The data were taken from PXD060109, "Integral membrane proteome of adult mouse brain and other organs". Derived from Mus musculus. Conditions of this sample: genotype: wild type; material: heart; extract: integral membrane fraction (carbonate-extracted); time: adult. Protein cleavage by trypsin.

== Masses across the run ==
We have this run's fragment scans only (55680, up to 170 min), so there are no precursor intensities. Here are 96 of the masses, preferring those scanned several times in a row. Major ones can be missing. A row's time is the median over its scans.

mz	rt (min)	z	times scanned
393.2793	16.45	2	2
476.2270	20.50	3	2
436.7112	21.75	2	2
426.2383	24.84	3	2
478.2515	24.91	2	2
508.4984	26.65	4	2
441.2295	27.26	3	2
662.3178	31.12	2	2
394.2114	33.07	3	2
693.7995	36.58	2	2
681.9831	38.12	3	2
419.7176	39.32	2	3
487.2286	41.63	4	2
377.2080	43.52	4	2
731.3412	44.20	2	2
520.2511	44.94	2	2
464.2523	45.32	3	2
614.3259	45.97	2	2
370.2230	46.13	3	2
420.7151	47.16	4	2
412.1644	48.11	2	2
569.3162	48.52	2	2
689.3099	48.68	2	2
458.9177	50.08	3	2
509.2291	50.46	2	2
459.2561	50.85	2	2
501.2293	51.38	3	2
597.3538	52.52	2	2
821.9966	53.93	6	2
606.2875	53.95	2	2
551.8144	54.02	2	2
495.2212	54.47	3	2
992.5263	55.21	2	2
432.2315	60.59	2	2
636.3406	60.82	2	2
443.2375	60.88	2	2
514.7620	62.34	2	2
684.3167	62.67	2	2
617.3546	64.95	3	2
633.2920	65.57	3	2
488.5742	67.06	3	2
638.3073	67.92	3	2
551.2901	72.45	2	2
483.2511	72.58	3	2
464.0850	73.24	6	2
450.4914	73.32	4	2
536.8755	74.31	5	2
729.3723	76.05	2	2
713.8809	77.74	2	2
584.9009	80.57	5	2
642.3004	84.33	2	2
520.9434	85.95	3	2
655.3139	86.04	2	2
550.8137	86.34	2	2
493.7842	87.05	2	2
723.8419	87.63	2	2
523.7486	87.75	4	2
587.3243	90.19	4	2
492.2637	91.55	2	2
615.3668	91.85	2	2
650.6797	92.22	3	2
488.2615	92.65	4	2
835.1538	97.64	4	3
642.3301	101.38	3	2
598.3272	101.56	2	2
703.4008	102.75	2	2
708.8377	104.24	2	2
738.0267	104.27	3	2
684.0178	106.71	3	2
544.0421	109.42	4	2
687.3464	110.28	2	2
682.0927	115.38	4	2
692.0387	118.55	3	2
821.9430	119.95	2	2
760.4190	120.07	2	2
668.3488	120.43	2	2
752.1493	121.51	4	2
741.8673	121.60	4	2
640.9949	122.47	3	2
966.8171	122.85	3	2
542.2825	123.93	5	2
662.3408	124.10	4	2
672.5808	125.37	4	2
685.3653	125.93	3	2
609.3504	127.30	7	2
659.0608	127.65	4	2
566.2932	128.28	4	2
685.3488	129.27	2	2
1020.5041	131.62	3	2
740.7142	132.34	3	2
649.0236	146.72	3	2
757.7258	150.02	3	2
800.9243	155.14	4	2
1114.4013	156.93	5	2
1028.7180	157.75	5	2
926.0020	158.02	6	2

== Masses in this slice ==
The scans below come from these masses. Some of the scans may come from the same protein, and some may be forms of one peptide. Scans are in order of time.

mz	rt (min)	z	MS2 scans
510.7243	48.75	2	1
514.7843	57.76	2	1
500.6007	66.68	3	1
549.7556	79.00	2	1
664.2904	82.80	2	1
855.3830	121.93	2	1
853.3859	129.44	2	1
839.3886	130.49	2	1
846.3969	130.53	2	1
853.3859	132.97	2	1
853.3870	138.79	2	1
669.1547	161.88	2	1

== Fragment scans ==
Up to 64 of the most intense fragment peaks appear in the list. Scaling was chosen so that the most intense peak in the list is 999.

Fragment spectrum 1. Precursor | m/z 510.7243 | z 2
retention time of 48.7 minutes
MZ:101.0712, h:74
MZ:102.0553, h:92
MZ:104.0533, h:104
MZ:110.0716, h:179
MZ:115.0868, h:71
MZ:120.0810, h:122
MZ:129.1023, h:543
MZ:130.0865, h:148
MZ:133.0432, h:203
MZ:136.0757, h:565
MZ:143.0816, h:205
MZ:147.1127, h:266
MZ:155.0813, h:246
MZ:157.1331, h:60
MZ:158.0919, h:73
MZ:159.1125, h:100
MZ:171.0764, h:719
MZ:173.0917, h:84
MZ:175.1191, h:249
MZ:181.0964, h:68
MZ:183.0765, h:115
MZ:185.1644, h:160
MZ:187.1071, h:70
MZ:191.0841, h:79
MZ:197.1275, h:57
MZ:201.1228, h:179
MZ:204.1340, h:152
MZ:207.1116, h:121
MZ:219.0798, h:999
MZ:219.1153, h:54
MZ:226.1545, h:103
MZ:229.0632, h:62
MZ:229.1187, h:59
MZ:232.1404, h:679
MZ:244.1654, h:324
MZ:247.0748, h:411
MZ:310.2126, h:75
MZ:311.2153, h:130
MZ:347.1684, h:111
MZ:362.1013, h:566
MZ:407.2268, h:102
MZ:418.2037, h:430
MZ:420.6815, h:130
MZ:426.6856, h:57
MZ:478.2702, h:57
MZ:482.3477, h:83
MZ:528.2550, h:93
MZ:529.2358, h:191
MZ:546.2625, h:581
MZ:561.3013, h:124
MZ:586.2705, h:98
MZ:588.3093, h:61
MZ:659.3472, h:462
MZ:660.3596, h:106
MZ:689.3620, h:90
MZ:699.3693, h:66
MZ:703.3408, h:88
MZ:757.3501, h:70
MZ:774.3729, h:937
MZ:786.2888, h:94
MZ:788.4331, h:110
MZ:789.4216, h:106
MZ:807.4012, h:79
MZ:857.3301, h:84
Best candidate: DMDLQADGR (99%)
Peak assignments: 101.0712 Imm-Q, 104.0533 Imm-M, 158.0919 y1-NH3, 175.1191 y1, 201.1228 int DL-CO, 219.0798 a2, 229.0632 b2-H2O, 229.1187 int DL, 232.1404 y2, 247.0748 b2, 347.1684 y3, 362.1013 b3, 418.2037 y4, 528.2550 y5-H2O, 529.2358 y5-NH3, 546.2625 y5, 659.3472 y6, 757.3501 y7-NH3, 774.3729 y7

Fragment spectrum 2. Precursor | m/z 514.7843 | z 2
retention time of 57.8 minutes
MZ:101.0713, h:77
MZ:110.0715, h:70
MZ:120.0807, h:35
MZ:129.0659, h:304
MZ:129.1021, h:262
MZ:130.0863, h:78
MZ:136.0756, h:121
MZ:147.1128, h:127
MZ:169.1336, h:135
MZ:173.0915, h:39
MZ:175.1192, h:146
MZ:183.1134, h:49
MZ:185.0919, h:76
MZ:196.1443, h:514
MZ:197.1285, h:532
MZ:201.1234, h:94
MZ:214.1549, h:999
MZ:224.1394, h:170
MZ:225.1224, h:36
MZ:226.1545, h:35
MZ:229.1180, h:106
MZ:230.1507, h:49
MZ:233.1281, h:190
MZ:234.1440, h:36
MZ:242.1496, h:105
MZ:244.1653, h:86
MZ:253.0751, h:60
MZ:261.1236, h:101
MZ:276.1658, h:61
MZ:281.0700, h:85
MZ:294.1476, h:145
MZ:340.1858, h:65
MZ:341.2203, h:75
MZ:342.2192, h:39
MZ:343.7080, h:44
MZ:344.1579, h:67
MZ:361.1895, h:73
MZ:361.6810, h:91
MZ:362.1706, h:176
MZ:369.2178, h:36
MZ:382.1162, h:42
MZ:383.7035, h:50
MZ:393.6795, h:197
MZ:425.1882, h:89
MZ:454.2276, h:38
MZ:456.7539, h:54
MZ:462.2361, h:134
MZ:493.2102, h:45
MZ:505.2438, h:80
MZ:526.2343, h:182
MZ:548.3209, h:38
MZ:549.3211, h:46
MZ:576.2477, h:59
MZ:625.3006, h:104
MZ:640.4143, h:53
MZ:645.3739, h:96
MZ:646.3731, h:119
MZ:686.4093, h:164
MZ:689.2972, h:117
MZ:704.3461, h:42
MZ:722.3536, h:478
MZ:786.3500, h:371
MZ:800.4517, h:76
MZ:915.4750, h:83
Best candidate: IDNPELISK (90%)
Peak assignments: 129.1021 y1-H2O, 130.0863 y1-NH3, 147.1128 y1, 201.1234 a2, 229.1180 b2, 234.1440 y2, 343.7080 y6^2, 686.4093 y6, 800.4517 y7, 915.4750 y8
Likely co-fragmented peptide: QIPYTMM[+15.9949]K, 2+, precursor 514.25. Ions: 242.1496 b2, 294.1476 y2, 425.1882 y3, 526.2343 y4, 689.2972 y5, 786.3500 y6

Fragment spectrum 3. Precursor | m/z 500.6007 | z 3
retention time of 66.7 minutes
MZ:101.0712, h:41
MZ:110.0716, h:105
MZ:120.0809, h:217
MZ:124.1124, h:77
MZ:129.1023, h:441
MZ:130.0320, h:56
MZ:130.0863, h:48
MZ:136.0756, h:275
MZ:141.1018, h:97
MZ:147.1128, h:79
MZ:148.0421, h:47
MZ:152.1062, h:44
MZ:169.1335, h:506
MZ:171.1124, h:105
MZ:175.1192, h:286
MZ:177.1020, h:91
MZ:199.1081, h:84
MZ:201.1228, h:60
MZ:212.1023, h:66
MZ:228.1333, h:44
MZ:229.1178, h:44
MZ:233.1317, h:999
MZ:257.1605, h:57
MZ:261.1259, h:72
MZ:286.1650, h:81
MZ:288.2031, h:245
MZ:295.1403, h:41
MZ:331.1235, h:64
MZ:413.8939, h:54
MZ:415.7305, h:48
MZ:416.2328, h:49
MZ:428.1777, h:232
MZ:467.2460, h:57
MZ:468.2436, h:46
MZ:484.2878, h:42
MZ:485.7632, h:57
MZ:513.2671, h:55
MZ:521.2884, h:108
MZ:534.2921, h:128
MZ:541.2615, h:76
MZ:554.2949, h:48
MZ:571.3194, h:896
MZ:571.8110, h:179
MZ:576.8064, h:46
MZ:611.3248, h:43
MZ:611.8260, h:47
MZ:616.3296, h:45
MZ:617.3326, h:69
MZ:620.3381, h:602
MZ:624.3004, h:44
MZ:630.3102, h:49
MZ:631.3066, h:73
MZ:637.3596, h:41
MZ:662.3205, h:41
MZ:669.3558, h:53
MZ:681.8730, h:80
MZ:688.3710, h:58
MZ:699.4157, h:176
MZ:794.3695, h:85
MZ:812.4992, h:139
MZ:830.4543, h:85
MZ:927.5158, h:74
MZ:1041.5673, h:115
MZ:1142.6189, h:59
Best candidate: none found

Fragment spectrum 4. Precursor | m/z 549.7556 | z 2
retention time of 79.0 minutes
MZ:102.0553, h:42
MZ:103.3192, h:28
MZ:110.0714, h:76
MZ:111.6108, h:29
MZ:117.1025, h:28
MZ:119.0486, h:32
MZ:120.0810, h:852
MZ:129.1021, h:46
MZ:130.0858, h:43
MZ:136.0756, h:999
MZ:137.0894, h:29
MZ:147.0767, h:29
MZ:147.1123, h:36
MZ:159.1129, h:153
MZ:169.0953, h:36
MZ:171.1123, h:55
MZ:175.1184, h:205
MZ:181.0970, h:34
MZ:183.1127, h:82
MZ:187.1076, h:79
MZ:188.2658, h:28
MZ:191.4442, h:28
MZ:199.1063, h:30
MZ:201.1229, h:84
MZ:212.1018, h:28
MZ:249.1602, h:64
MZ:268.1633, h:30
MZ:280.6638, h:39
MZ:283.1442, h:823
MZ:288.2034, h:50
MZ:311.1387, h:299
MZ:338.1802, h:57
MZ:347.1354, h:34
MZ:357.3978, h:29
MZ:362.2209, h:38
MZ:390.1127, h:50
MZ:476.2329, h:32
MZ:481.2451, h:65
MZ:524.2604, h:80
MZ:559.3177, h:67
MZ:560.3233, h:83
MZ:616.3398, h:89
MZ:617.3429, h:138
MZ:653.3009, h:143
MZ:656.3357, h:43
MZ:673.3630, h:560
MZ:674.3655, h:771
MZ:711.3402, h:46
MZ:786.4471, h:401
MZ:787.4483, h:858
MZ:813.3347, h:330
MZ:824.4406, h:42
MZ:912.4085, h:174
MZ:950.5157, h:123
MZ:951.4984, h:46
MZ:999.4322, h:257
Best candidate: VSVC[+57.0215]EWYR (99%)
Peak assignments: 102.0553 Imm-E, 136.0756 Imm-Y, 159.1129 a2, 169.0953 b2-H2O, 175.1184 y1, 187.1076 b2, 268.1633 b3-H2O, 338.1802 y2, 347.1354 int SVC[+57.0215], 524.2604 y3, 653.3009 y4, 813.3347 y5, 912.4085 y6, 999.4322 y7

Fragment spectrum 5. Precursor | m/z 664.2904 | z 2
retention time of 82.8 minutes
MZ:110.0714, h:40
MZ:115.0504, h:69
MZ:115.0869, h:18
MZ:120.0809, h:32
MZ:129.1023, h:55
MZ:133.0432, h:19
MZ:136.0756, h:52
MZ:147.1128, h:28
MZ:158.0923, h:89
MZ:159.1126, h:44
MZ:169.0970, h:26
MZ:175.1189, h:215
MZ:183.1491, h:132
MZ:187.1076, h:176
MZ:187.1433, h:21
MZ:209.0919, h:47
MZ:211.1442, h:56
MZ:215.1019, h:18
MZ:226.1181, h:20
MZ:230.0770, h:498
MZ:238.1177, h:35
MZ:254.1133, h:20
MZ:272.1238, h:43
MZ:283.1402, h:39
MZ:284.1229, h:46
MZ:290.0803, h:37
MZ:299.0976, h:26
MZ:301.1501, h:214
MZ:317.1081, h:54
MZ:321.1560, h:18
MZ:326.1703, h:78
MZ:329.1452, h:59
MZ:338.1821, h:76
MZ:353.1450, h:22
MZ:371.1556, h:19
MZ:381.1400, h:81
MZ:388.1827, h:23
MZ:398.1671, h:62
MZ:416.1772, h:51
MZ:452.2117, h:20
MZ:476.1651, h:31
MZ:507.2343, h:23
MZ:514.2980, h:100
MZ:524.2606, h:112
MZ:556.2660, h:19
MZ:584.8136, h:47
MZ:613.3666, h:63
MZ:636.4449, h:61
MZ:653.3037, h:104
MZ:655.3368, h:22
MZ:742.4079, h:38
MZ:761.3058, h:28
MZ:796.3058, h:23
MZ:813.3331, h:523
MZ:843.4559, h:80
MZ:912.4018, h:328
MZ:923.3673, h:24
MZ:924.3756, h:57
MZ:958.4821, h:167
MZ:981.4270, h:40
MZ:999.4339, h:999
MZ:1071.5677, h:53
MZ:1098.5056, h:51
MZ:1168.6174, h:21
Relative to scan 4, the neutral mass is about 229.07 Da heavier. Recurring here: scan 4's y1, y2, y3, y4, y5, y6 and y7. Moved by the same mass: scan 4's b2 to 416.1772 (b5 here).
Best candidate: GGDVSVC[+57.0215]EWYR (99%)
Peak assignments: 115.0504 b2, 133.0432 Imm-C(cam), 136.0756 Imm-Y, 158.0923 y1-NH3, 159.1126 int VS-CO, 169.0970 int VS-H2O, 175.1189 y1, 187.1076 int VS, 215.1019 int DV, 230.0770 b3, 272.1238 int GDV, 290.0803 int C[+57.0215]E, 301.1501 a4, 321.1560 y2-NH3, 329.1452 b4, 338.1821 y2, 388.1827 a5, 398.1671 b5-H2O, 416.1772 b5, 507.2343 y3-NH3, 524.2606 y3, 653.3037 y4, 796.3058 y5-NH3, 813.3331 y5, 912.4018 y6, 981.4270 y7-H2O, 999.4339 y7, 1098.5056 y8

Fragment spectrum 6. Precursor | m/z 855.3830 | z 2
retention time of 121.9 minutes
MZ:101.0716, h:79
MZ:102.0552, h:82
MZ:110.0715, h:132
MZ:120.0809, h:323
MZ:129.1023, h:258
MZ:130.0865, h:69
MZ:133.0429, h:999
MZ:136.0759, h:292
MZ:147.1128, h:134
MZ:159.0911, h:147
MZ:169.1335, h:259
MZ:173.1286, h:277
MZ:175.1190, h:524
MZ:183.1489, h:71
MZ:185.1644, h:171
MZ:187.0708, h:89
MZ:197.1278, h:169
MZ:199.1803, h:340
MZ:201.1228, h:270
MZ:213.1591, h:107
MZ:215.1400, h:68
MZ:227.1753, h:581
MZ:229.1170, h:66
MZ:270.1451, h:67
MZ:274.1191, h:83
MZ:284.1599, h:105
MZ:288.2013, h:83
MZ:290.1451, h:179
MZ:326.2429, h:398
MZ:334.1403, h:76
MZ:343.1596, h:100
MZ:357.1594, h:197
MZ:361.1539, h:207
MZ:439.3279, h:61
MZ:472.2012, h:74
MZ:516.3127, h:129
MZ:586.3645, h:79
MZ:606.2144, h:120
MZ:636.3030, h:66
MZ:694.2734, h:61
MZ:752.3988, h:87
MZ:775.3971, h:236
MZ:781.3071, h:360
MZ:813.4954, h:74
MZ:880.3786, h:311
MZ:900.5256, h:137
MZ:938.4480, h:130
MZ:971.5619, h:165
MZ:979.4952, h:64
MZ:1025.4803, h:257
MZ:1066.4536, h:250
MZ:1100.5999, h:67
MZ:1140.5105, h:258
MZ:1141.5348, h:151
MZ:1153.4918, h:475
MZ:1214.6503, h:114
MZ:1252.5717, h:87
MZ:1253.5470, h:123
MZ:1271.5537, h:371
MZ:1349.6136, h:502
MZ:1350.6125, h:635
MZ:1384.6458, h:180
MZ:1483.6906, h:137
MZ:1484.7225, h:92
Best candidate: SLC[+57.0215]PVSWVSAW[+31.9898]DDR (85%)
Peak assignments: 133.0429 Imm-C(cam), 159.0911 Imm-W, 173.1286 a2, 175.1190 y1, 201.1228 b2, 284.1599 int PVS, 290.1451 y2, 357.1594 int C[+57.0215]PV, 361.1539 b3, 606.2144 y4-NH3, 694.2734 y5, 781.3071 y6, 880.3786 y7, 1066.4536 y8, 1153.4918 y9, 1252.5717 y10, 1349.6136 y11, 1350.6125 y11 iso1

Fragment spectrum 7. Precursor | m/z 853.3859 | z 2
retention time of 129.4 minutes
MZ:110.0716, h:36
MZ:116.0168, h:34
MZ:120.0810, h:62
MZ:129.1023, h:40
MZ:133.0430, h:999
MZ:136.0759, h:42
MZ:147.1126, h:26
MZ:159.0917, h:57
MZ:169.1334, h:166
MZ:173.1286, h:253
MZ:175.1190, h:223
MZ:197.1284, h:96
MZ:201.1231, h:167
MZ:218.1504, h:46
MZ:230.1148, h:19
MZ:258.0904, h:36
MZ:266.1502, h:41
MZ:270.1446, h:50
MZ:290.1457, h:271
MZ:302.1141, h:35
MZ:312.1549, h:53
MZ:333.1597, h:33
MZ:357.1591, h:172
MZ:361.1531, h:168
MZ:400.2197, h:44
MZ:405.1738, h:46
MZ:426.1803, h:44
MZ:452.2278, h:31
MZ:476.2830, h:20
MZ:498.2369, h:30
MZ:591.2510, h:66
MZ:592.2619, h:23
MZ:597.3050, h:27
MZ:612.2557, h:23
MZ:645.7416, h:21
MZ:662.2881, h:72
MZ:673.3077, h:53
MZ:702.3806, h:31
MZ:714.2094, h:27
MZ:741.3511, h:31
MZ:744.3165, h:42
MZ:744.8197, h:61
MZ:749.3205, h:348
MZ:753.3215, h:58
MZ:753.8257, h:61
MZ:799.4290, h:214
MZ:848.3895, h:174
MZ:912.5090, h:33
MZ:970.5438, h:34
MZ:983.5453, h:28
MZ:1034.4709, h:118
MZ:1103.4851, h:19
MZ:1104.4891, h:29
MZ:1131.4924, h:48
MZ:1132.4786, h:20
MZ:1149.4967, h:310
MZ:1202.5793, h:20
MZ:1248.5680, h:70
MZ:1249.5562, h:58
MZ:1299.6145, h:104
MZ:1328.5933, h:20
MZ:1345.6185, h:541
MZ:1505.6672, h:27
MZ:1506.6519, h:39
Relative to scan 6, this peptide measures about 3.99 Da lighter. Recurring here: that scan's b2, b3, y1 and y2. Shifted by that mass: scan 6's y9 to 1149.4967, y10 to 1248.5680, y11 to 1345.6185.
Best candidate: SLC[+57.0215]PVS[+27.9949]WVSAWDDR (90%)
Peak assignments: 133.0430 Imm-C(cam), 159.0917 Imm-W, 169.1334 int PV-CO, 173.1286 a2, 175.1190 y1, 197.1284 int PV, 201.1231 b2, 258.0904 int C[+57.0215]P, 290.1457 y2, 302.1141 int S[+27.9949]W, 312.1549 int PVS[+27.9949], 333.1597 a3, 357.1591 int C[+57.0215]PV, 361.1531 b3, 405.1738 y3, 498.2369 int PVS[+27.9949]W, 591.2510 y4, 597.3050 int PVS[+27.9949]WV, 662.2881 y5, 673.3077 y11^2, 744.3165 y12-H2O^2, 744.8197 y12-NH3^2, 749.3205 y6, 753.3215 y12^2, 753.8257 y12^2 iso1, 848.3895 y7, 1034.4709 y8, 1131.4924 y9-H2O, 1132.4786 y9-NH3, 1149.4967 y9, 1248.5680 y10, 1328.5933 y11-NH3, 1345.6185 y11

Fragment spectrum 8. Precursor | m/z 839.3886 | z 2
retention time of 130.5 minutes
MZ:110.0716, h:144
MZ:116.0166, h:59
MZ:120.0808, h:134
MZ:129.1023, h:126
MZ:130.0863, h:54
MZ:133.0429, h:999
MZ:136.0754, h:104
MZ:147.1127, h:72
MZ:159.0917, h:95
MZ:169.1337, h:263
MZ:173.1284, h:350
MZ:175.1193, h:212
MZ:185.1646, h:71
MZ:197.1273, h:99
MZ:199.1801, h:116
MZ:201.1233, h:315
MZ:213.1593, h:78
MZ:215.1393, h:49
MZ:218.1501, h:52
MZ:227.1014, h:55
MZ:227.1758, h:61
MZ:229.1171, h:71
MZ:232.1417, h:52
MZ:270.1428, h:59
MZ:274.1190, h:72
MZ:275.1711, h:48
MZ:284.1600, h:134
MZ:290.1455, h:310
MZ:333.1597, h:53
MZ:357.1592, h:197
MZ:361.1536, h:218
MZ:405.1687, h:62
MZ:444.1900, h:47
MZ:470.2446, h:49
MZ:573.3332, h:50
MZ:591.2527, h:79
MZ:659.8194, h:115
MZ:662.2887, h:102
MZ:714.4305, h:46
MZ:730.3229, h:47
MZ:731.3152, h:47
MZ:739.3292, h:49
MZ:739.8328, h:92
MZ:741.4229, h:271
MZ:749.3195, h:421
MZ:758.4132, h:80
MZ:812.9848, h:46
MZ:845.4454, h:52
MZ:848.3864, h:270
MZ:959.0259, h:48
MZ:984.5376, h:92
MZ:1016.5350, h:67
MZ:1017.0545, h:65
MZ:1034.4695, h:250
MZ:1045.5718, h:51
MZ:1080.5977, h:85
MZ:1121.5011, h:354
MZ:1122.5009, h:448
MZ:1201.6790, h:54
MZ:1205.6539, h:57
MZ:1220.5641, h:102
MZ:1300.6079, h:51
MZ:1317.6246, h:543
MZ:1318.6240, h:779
Compared with scan 7, the neutral mass is about 27.99 Da lighter. Shared peaks include that scan's y1, y2, y3, y4, y5, y6, y7 and y8. Shifted by that mass, divided by the ion's charge: that scan's y9 to 1121.5011, y10 to 1220.5641, y11 to 1317.6246, y12^2 to 739.3292.
Best candidate: SLC[+57.0215]PVSWVSAWDDR (99%)
Peak assignments: 133.0429 Imm-C(cam), 159.0917 Imm-W, 169.1337 int PV-CO, 173.1284 a2, 175.1193 y1, 197.1273 int PV, 201.1233 b2, 274.1190 int SW, 284.1600 int PVS, 290.1455 y2, 333.1597 a3, 357.1592 int C[+57.0215]PV, 361.1536 b3, 405.1687 y3, 444.1900 int C[+57.0215]PVS, 470.2446 int LC[+57.0215]PV, 591.2527 y4, 662.2887 y5, 730.3229 y12-H2O^2, 731.3152 y6-H2O, 739.3292 y12^2, 749.3195 y6, 848.3864 y7, 1034.4695 y8, 1121.5011 y9, 1122.5009 y9 iso1, 1220.5641 y10, 1317.6246 y11, 1318.6240 y11 iso1

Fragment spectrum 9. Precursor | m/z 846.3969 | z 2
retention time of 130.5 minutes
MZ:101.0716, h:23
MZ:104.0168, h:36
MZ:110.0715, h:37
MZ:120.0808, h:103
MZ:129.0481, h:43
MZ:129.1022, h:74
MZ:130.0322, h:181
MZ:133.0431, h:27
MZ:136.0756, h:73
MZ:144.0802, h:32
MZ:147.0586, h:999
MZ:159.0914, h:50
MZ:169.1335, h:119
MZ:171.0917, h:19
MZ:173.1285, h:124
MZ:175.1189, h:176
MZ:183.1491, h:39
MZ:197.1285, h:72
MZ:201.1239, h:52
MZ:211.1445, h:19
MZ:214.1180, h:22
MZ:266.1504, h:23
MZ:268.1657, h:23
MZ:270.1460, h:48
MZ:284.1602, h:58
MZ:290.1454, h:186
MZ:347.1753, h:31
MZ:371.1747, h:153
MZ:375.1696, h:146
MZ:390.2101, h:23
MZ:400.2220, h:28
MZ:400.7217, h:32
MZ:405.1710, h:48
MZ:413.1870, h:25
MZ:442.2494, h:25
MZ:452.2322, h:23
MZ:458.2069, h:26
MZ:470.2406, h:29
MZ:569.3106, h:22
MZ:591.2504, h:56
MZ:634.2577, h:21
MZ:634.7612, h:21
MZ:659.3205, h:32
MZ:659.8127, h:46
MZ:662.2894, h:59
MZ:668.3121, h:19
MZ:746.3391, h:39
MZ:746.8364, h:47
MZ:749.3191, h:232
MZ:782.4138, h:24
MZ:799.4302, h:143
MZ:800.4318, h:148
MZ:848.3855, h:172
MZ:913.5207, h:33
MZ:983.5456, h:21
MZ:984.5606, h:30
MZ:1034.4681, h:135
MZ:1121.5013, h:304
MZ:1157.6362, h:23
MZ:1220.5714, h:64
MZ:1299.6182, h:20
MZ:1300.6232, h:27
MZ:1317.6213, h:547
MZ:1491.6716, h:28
Relative to scan 8, the neutral mass is about 14.02 Da heavier. Recurring here: scan 8's y4, y5, y6, y7, y8, y9, y10 and y11. Shifted by that mass, divided by the ion's charge: that scan's b3 to 375.1696, y12^2 to 746.3391.
Best candidate: SLC[+71.0371]PVSWVSAWDDR (90%)
Peak assignments: 159.0914 Imm-W, 169.1335 int PV-CO, 173.1285 a2, 175.1189 y1, 197.1285 int PV, 201.1239 b2, 266.1504 int PVS-H2O, 284.1602 int PVS, 290.1454 y2, 347.1753 a3, 371.1747 int C[+71.0371]PV, 375.1696 b3, 405.1710 y3, 458.2069 int C[+71.0371]PVS, 470.2406 int PVSW, 569.3106 int PVSWV, 591.2504 y4, 659.3205 y11^2, 662.2894 y5, 746.3391 y12^2, 746.8364 y12^2 iso1, 749.3191 y6, 848.3855 y7, 1034.4681 y8, 1121.5013 y9, 1220.5714 y10, 1299.6182 y11-H2O, 1300.6232 y11-H2O iso1, 1317.6213 y11, 1491.6716 y12

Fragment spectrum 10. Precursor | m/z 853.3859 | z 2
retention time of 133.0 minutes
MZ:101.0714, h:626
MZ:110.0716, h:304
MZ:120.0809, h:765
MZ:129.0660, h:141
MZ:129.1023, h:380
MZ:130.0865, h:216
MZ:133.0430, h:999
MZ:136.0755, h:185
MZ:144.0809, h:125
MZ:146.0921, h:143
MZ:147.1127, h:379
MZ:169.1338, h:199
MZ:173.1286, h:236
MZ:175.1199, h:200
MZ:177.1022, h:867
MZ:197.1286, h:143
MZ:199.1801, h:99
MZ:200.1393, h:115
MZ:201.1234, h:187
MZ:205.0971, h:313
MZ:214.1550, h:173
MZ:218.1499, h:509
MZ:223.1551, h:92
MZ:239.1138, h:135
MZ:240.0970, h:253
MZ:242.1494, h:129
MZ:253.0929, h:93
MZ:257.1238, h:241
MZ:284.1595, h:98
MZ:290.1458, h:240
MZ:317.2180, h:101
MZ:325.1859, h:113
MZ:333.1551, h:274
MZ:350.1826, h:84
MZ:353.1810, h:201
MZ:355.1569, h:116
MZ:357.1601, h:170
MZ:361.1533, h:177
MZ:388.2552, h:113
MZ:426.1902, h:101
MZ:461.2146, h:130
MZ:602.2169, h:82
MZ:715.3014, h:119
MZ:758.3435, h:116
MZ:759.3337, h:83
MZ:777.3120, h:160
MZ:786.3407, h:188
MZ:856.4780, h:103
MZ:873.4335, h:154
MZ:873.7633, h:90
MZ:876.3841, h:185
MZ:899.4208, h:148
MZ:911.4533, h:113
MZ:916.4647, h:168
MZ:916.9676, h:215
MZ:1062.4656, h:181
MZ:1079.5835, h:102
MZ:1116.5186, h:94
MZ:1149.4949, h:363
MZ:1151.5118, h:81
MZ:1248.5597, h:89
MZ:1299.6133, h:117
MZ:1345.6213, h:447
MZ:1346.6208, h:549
The same precursor as scan 7, but 4 min later. A modification may sit on another residue here, which would move the fragments between the two sites. The peaks in common include that scan's b2, b3, y1, y2, y9, y10 and y11.
Best candidate: SLC[+57.0215]PVSWVS[+27.9949]AWDDR (80%)
Peak assignments: 133.0430 Imm-C(cam), 173.1286 a2, 175.1199 y1, 201.1234 b2, 284.1595 int PVS, 290.1458 y2, 333.1551 a3, 357.1601 int C[+57.0215]PV, 361.1533 b3, 777.3120 y6, 876.3841 y7, 911.4533 b8-H2O, 1062.4656 y8, 1149.4949 y9, 1248.5597 y10, 1345.6213 y11, 1346.6208 y11 iso1

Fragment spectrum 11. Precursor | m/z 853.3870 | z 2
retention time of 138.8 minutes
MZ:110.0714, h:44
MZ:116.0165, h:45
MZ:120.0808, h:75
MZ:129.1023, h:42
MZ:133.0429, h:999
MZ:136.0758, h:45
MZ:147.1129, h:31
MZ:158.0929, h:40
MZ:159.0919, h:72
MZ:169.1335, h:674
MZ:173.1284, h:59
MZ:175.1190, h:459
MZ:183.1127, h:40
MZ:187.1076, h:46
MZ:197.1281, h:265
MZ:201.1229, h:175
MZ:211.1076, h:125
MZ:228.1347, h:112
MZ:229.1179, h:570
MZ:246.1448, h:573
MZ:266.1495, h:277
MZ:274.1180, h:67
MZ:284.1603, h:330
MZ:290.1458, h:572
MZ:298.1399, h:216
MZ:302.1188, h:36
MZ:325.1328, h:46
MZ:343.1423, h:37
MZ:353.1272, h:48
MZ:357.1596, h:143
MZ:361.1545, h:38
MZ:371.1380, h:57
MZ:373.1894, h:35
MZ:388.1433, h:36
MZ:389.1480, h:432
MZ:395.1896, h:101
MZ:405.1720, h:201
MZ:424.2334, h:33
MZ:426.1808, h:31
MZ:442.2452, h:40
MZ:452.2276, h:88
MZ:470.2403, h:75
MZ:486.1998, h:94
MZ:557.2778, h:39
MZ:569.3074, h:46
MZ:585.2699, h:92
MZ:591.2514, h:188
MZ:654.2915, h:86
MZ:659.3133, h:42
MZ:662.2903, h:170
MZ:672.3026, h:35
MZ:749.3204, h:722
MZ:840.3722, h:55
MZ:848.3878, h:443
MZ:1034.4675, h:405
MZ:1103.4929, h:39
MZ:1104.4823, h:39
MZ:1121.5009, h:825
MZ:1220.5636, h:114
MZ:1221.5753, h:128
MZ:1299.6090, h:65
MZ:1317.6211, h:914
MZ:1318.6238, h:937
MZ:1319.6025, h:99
Same precursor as scan 7, but 9 min later. A modification may sit on another residue here, which would move the fragments between the two sites. The peaks in common include that scan's y1, y2, y3, y4, y5, y6, y7 and y8.
Best candidate: [+27.9949]-SLC[+57.0215]PVSWVSAWDDR (75%); alternatively S[+27.9949]LC[+57.0215]PVSWVSAWDDR (15%)
Peak assignments (top candidate): 133.0429 Imm-C(cam), 158.0929 y1-NH3, 159.0919 Imm-W, 169.1335 int PV-CO, 175.1190 y1, 187.1076 int VS, 197.1281 int PV, 201.1229 a2, 211.1076 b2-H2O, 229.1179 b2, 266.1495 int PVS-H2O, 274.1180 int SW, 284.1603 int PVS, 290.1458 y2, 357.1596 int C[+57.0215]PV, 361.1545 a3, 371.1380 b3-H2O, 373.1894 int VSW, 388.1433 y3-NH3, 389.1480 b3, 405.1720 y3, 470.2403 int LC[+57.0215]PV, 486.1998 b4, 557.2778 a5, 569.3074 int PVSWV, 585.2699 b5, 591.2514 y4, 654.2915 b6-H2O, 659.3133 y11^2, 662.2903 y5, 672.3026 b6, 749.3204 y6, 840.3722 b7-H2O, 848.3878 y7, 1034.4675 y8, 1103.4929 y9-H2O, 1104.4823 y9-NH3, 1121.5009 y9, 1220.5636 y10, 1221.5753 y10 iso1, 1299.6090 y11-H2O, 1317.6211 y11, 1318.6238 y11 iso1

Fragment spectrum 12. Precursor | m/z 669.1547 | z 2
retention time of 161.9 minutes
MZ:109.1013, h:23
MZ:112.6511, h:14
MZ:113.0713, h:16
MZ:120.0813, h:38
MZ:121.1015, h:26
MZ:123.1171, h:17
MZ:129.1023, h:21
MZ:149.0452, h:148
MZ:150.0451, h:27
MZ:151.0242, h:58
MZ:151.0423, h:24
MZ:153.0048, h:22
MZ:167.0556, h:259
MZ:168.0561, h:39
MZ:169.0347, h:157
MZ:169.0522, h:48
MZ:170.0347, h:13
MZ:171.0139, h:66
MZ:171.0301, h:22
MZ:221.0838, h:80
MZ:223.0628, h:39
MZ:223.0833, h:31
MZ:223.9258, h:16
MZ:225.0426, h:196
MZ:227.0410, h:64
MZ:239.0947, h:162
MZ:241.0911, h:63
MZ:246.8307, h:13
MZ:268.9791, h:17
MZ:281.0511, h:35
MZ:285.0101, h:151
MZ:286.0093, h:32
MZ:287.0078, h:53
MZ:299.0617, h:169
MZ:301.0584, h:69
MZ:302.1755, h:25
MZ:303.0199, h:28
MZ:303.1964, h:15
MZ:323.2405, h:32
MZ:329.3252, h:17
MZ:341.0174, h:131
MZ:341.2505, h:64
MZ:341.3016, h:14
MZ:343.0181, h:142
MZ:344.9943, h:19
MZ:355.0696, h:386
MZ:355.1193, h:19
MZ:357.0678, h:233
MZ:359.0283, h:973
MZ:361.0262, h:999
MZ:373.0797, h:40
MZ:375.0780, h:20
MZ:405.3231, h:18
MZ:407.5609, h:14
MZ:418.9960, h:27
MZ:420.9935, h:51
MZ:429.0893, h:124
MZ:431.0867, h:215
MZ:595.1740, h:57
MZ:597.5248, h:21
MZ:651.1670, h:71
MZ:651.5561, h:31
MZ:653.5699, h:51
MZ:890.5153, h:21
Best candidate: unidentified

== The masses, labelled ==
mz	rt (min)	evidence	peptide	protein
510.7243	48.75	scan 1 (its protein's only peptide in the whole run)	DMDLQADGR	Thbd (rests on one peptide)
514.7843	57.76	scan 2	IDNPELISK	Xk
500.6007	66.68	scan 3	unlabelled	-
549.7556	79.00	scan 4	VSVC[+57.0215]EWYR	Cox6b1
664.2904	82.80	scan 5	GGDVSVC[+57.0215]EWYR	Cox6b1
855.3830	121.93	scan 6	SLC[+57.0215]PVSWVSAW[+31.9898]DDR	Cox6b1
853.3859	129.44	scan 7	SLC[+57.0215]PVS[+27.9949]WVSAWDDR	Cox6b1
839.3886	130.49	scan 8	SLC[+57.0215]PVSWVSAWDDR	Cox6b1
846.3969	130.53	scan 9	SLC[+71.0371]PVSWVSAWDDR	Cox6b1
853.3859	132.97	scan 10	SLC[+57.0215]PVSWVS[+27.9949]AWDDR (uncertain)	Cox6b1, if the peptide is right
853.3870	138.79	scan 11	[+27.9949]-SLC[+57.0215]PVSWVSAWDDR (site uncertain)	Cox6b1
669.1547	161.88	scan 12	unlabelled	-

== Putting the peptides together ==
- Scans 4, 5, 6, 7, 8, 9 and 11: 3 peptides of Cytochrome c oxidase subunit 6B1 (Cox6b1, P56391). These scans cover residues 48-58 and 63-76 of its 86 residues. Scan 10 may belong here too.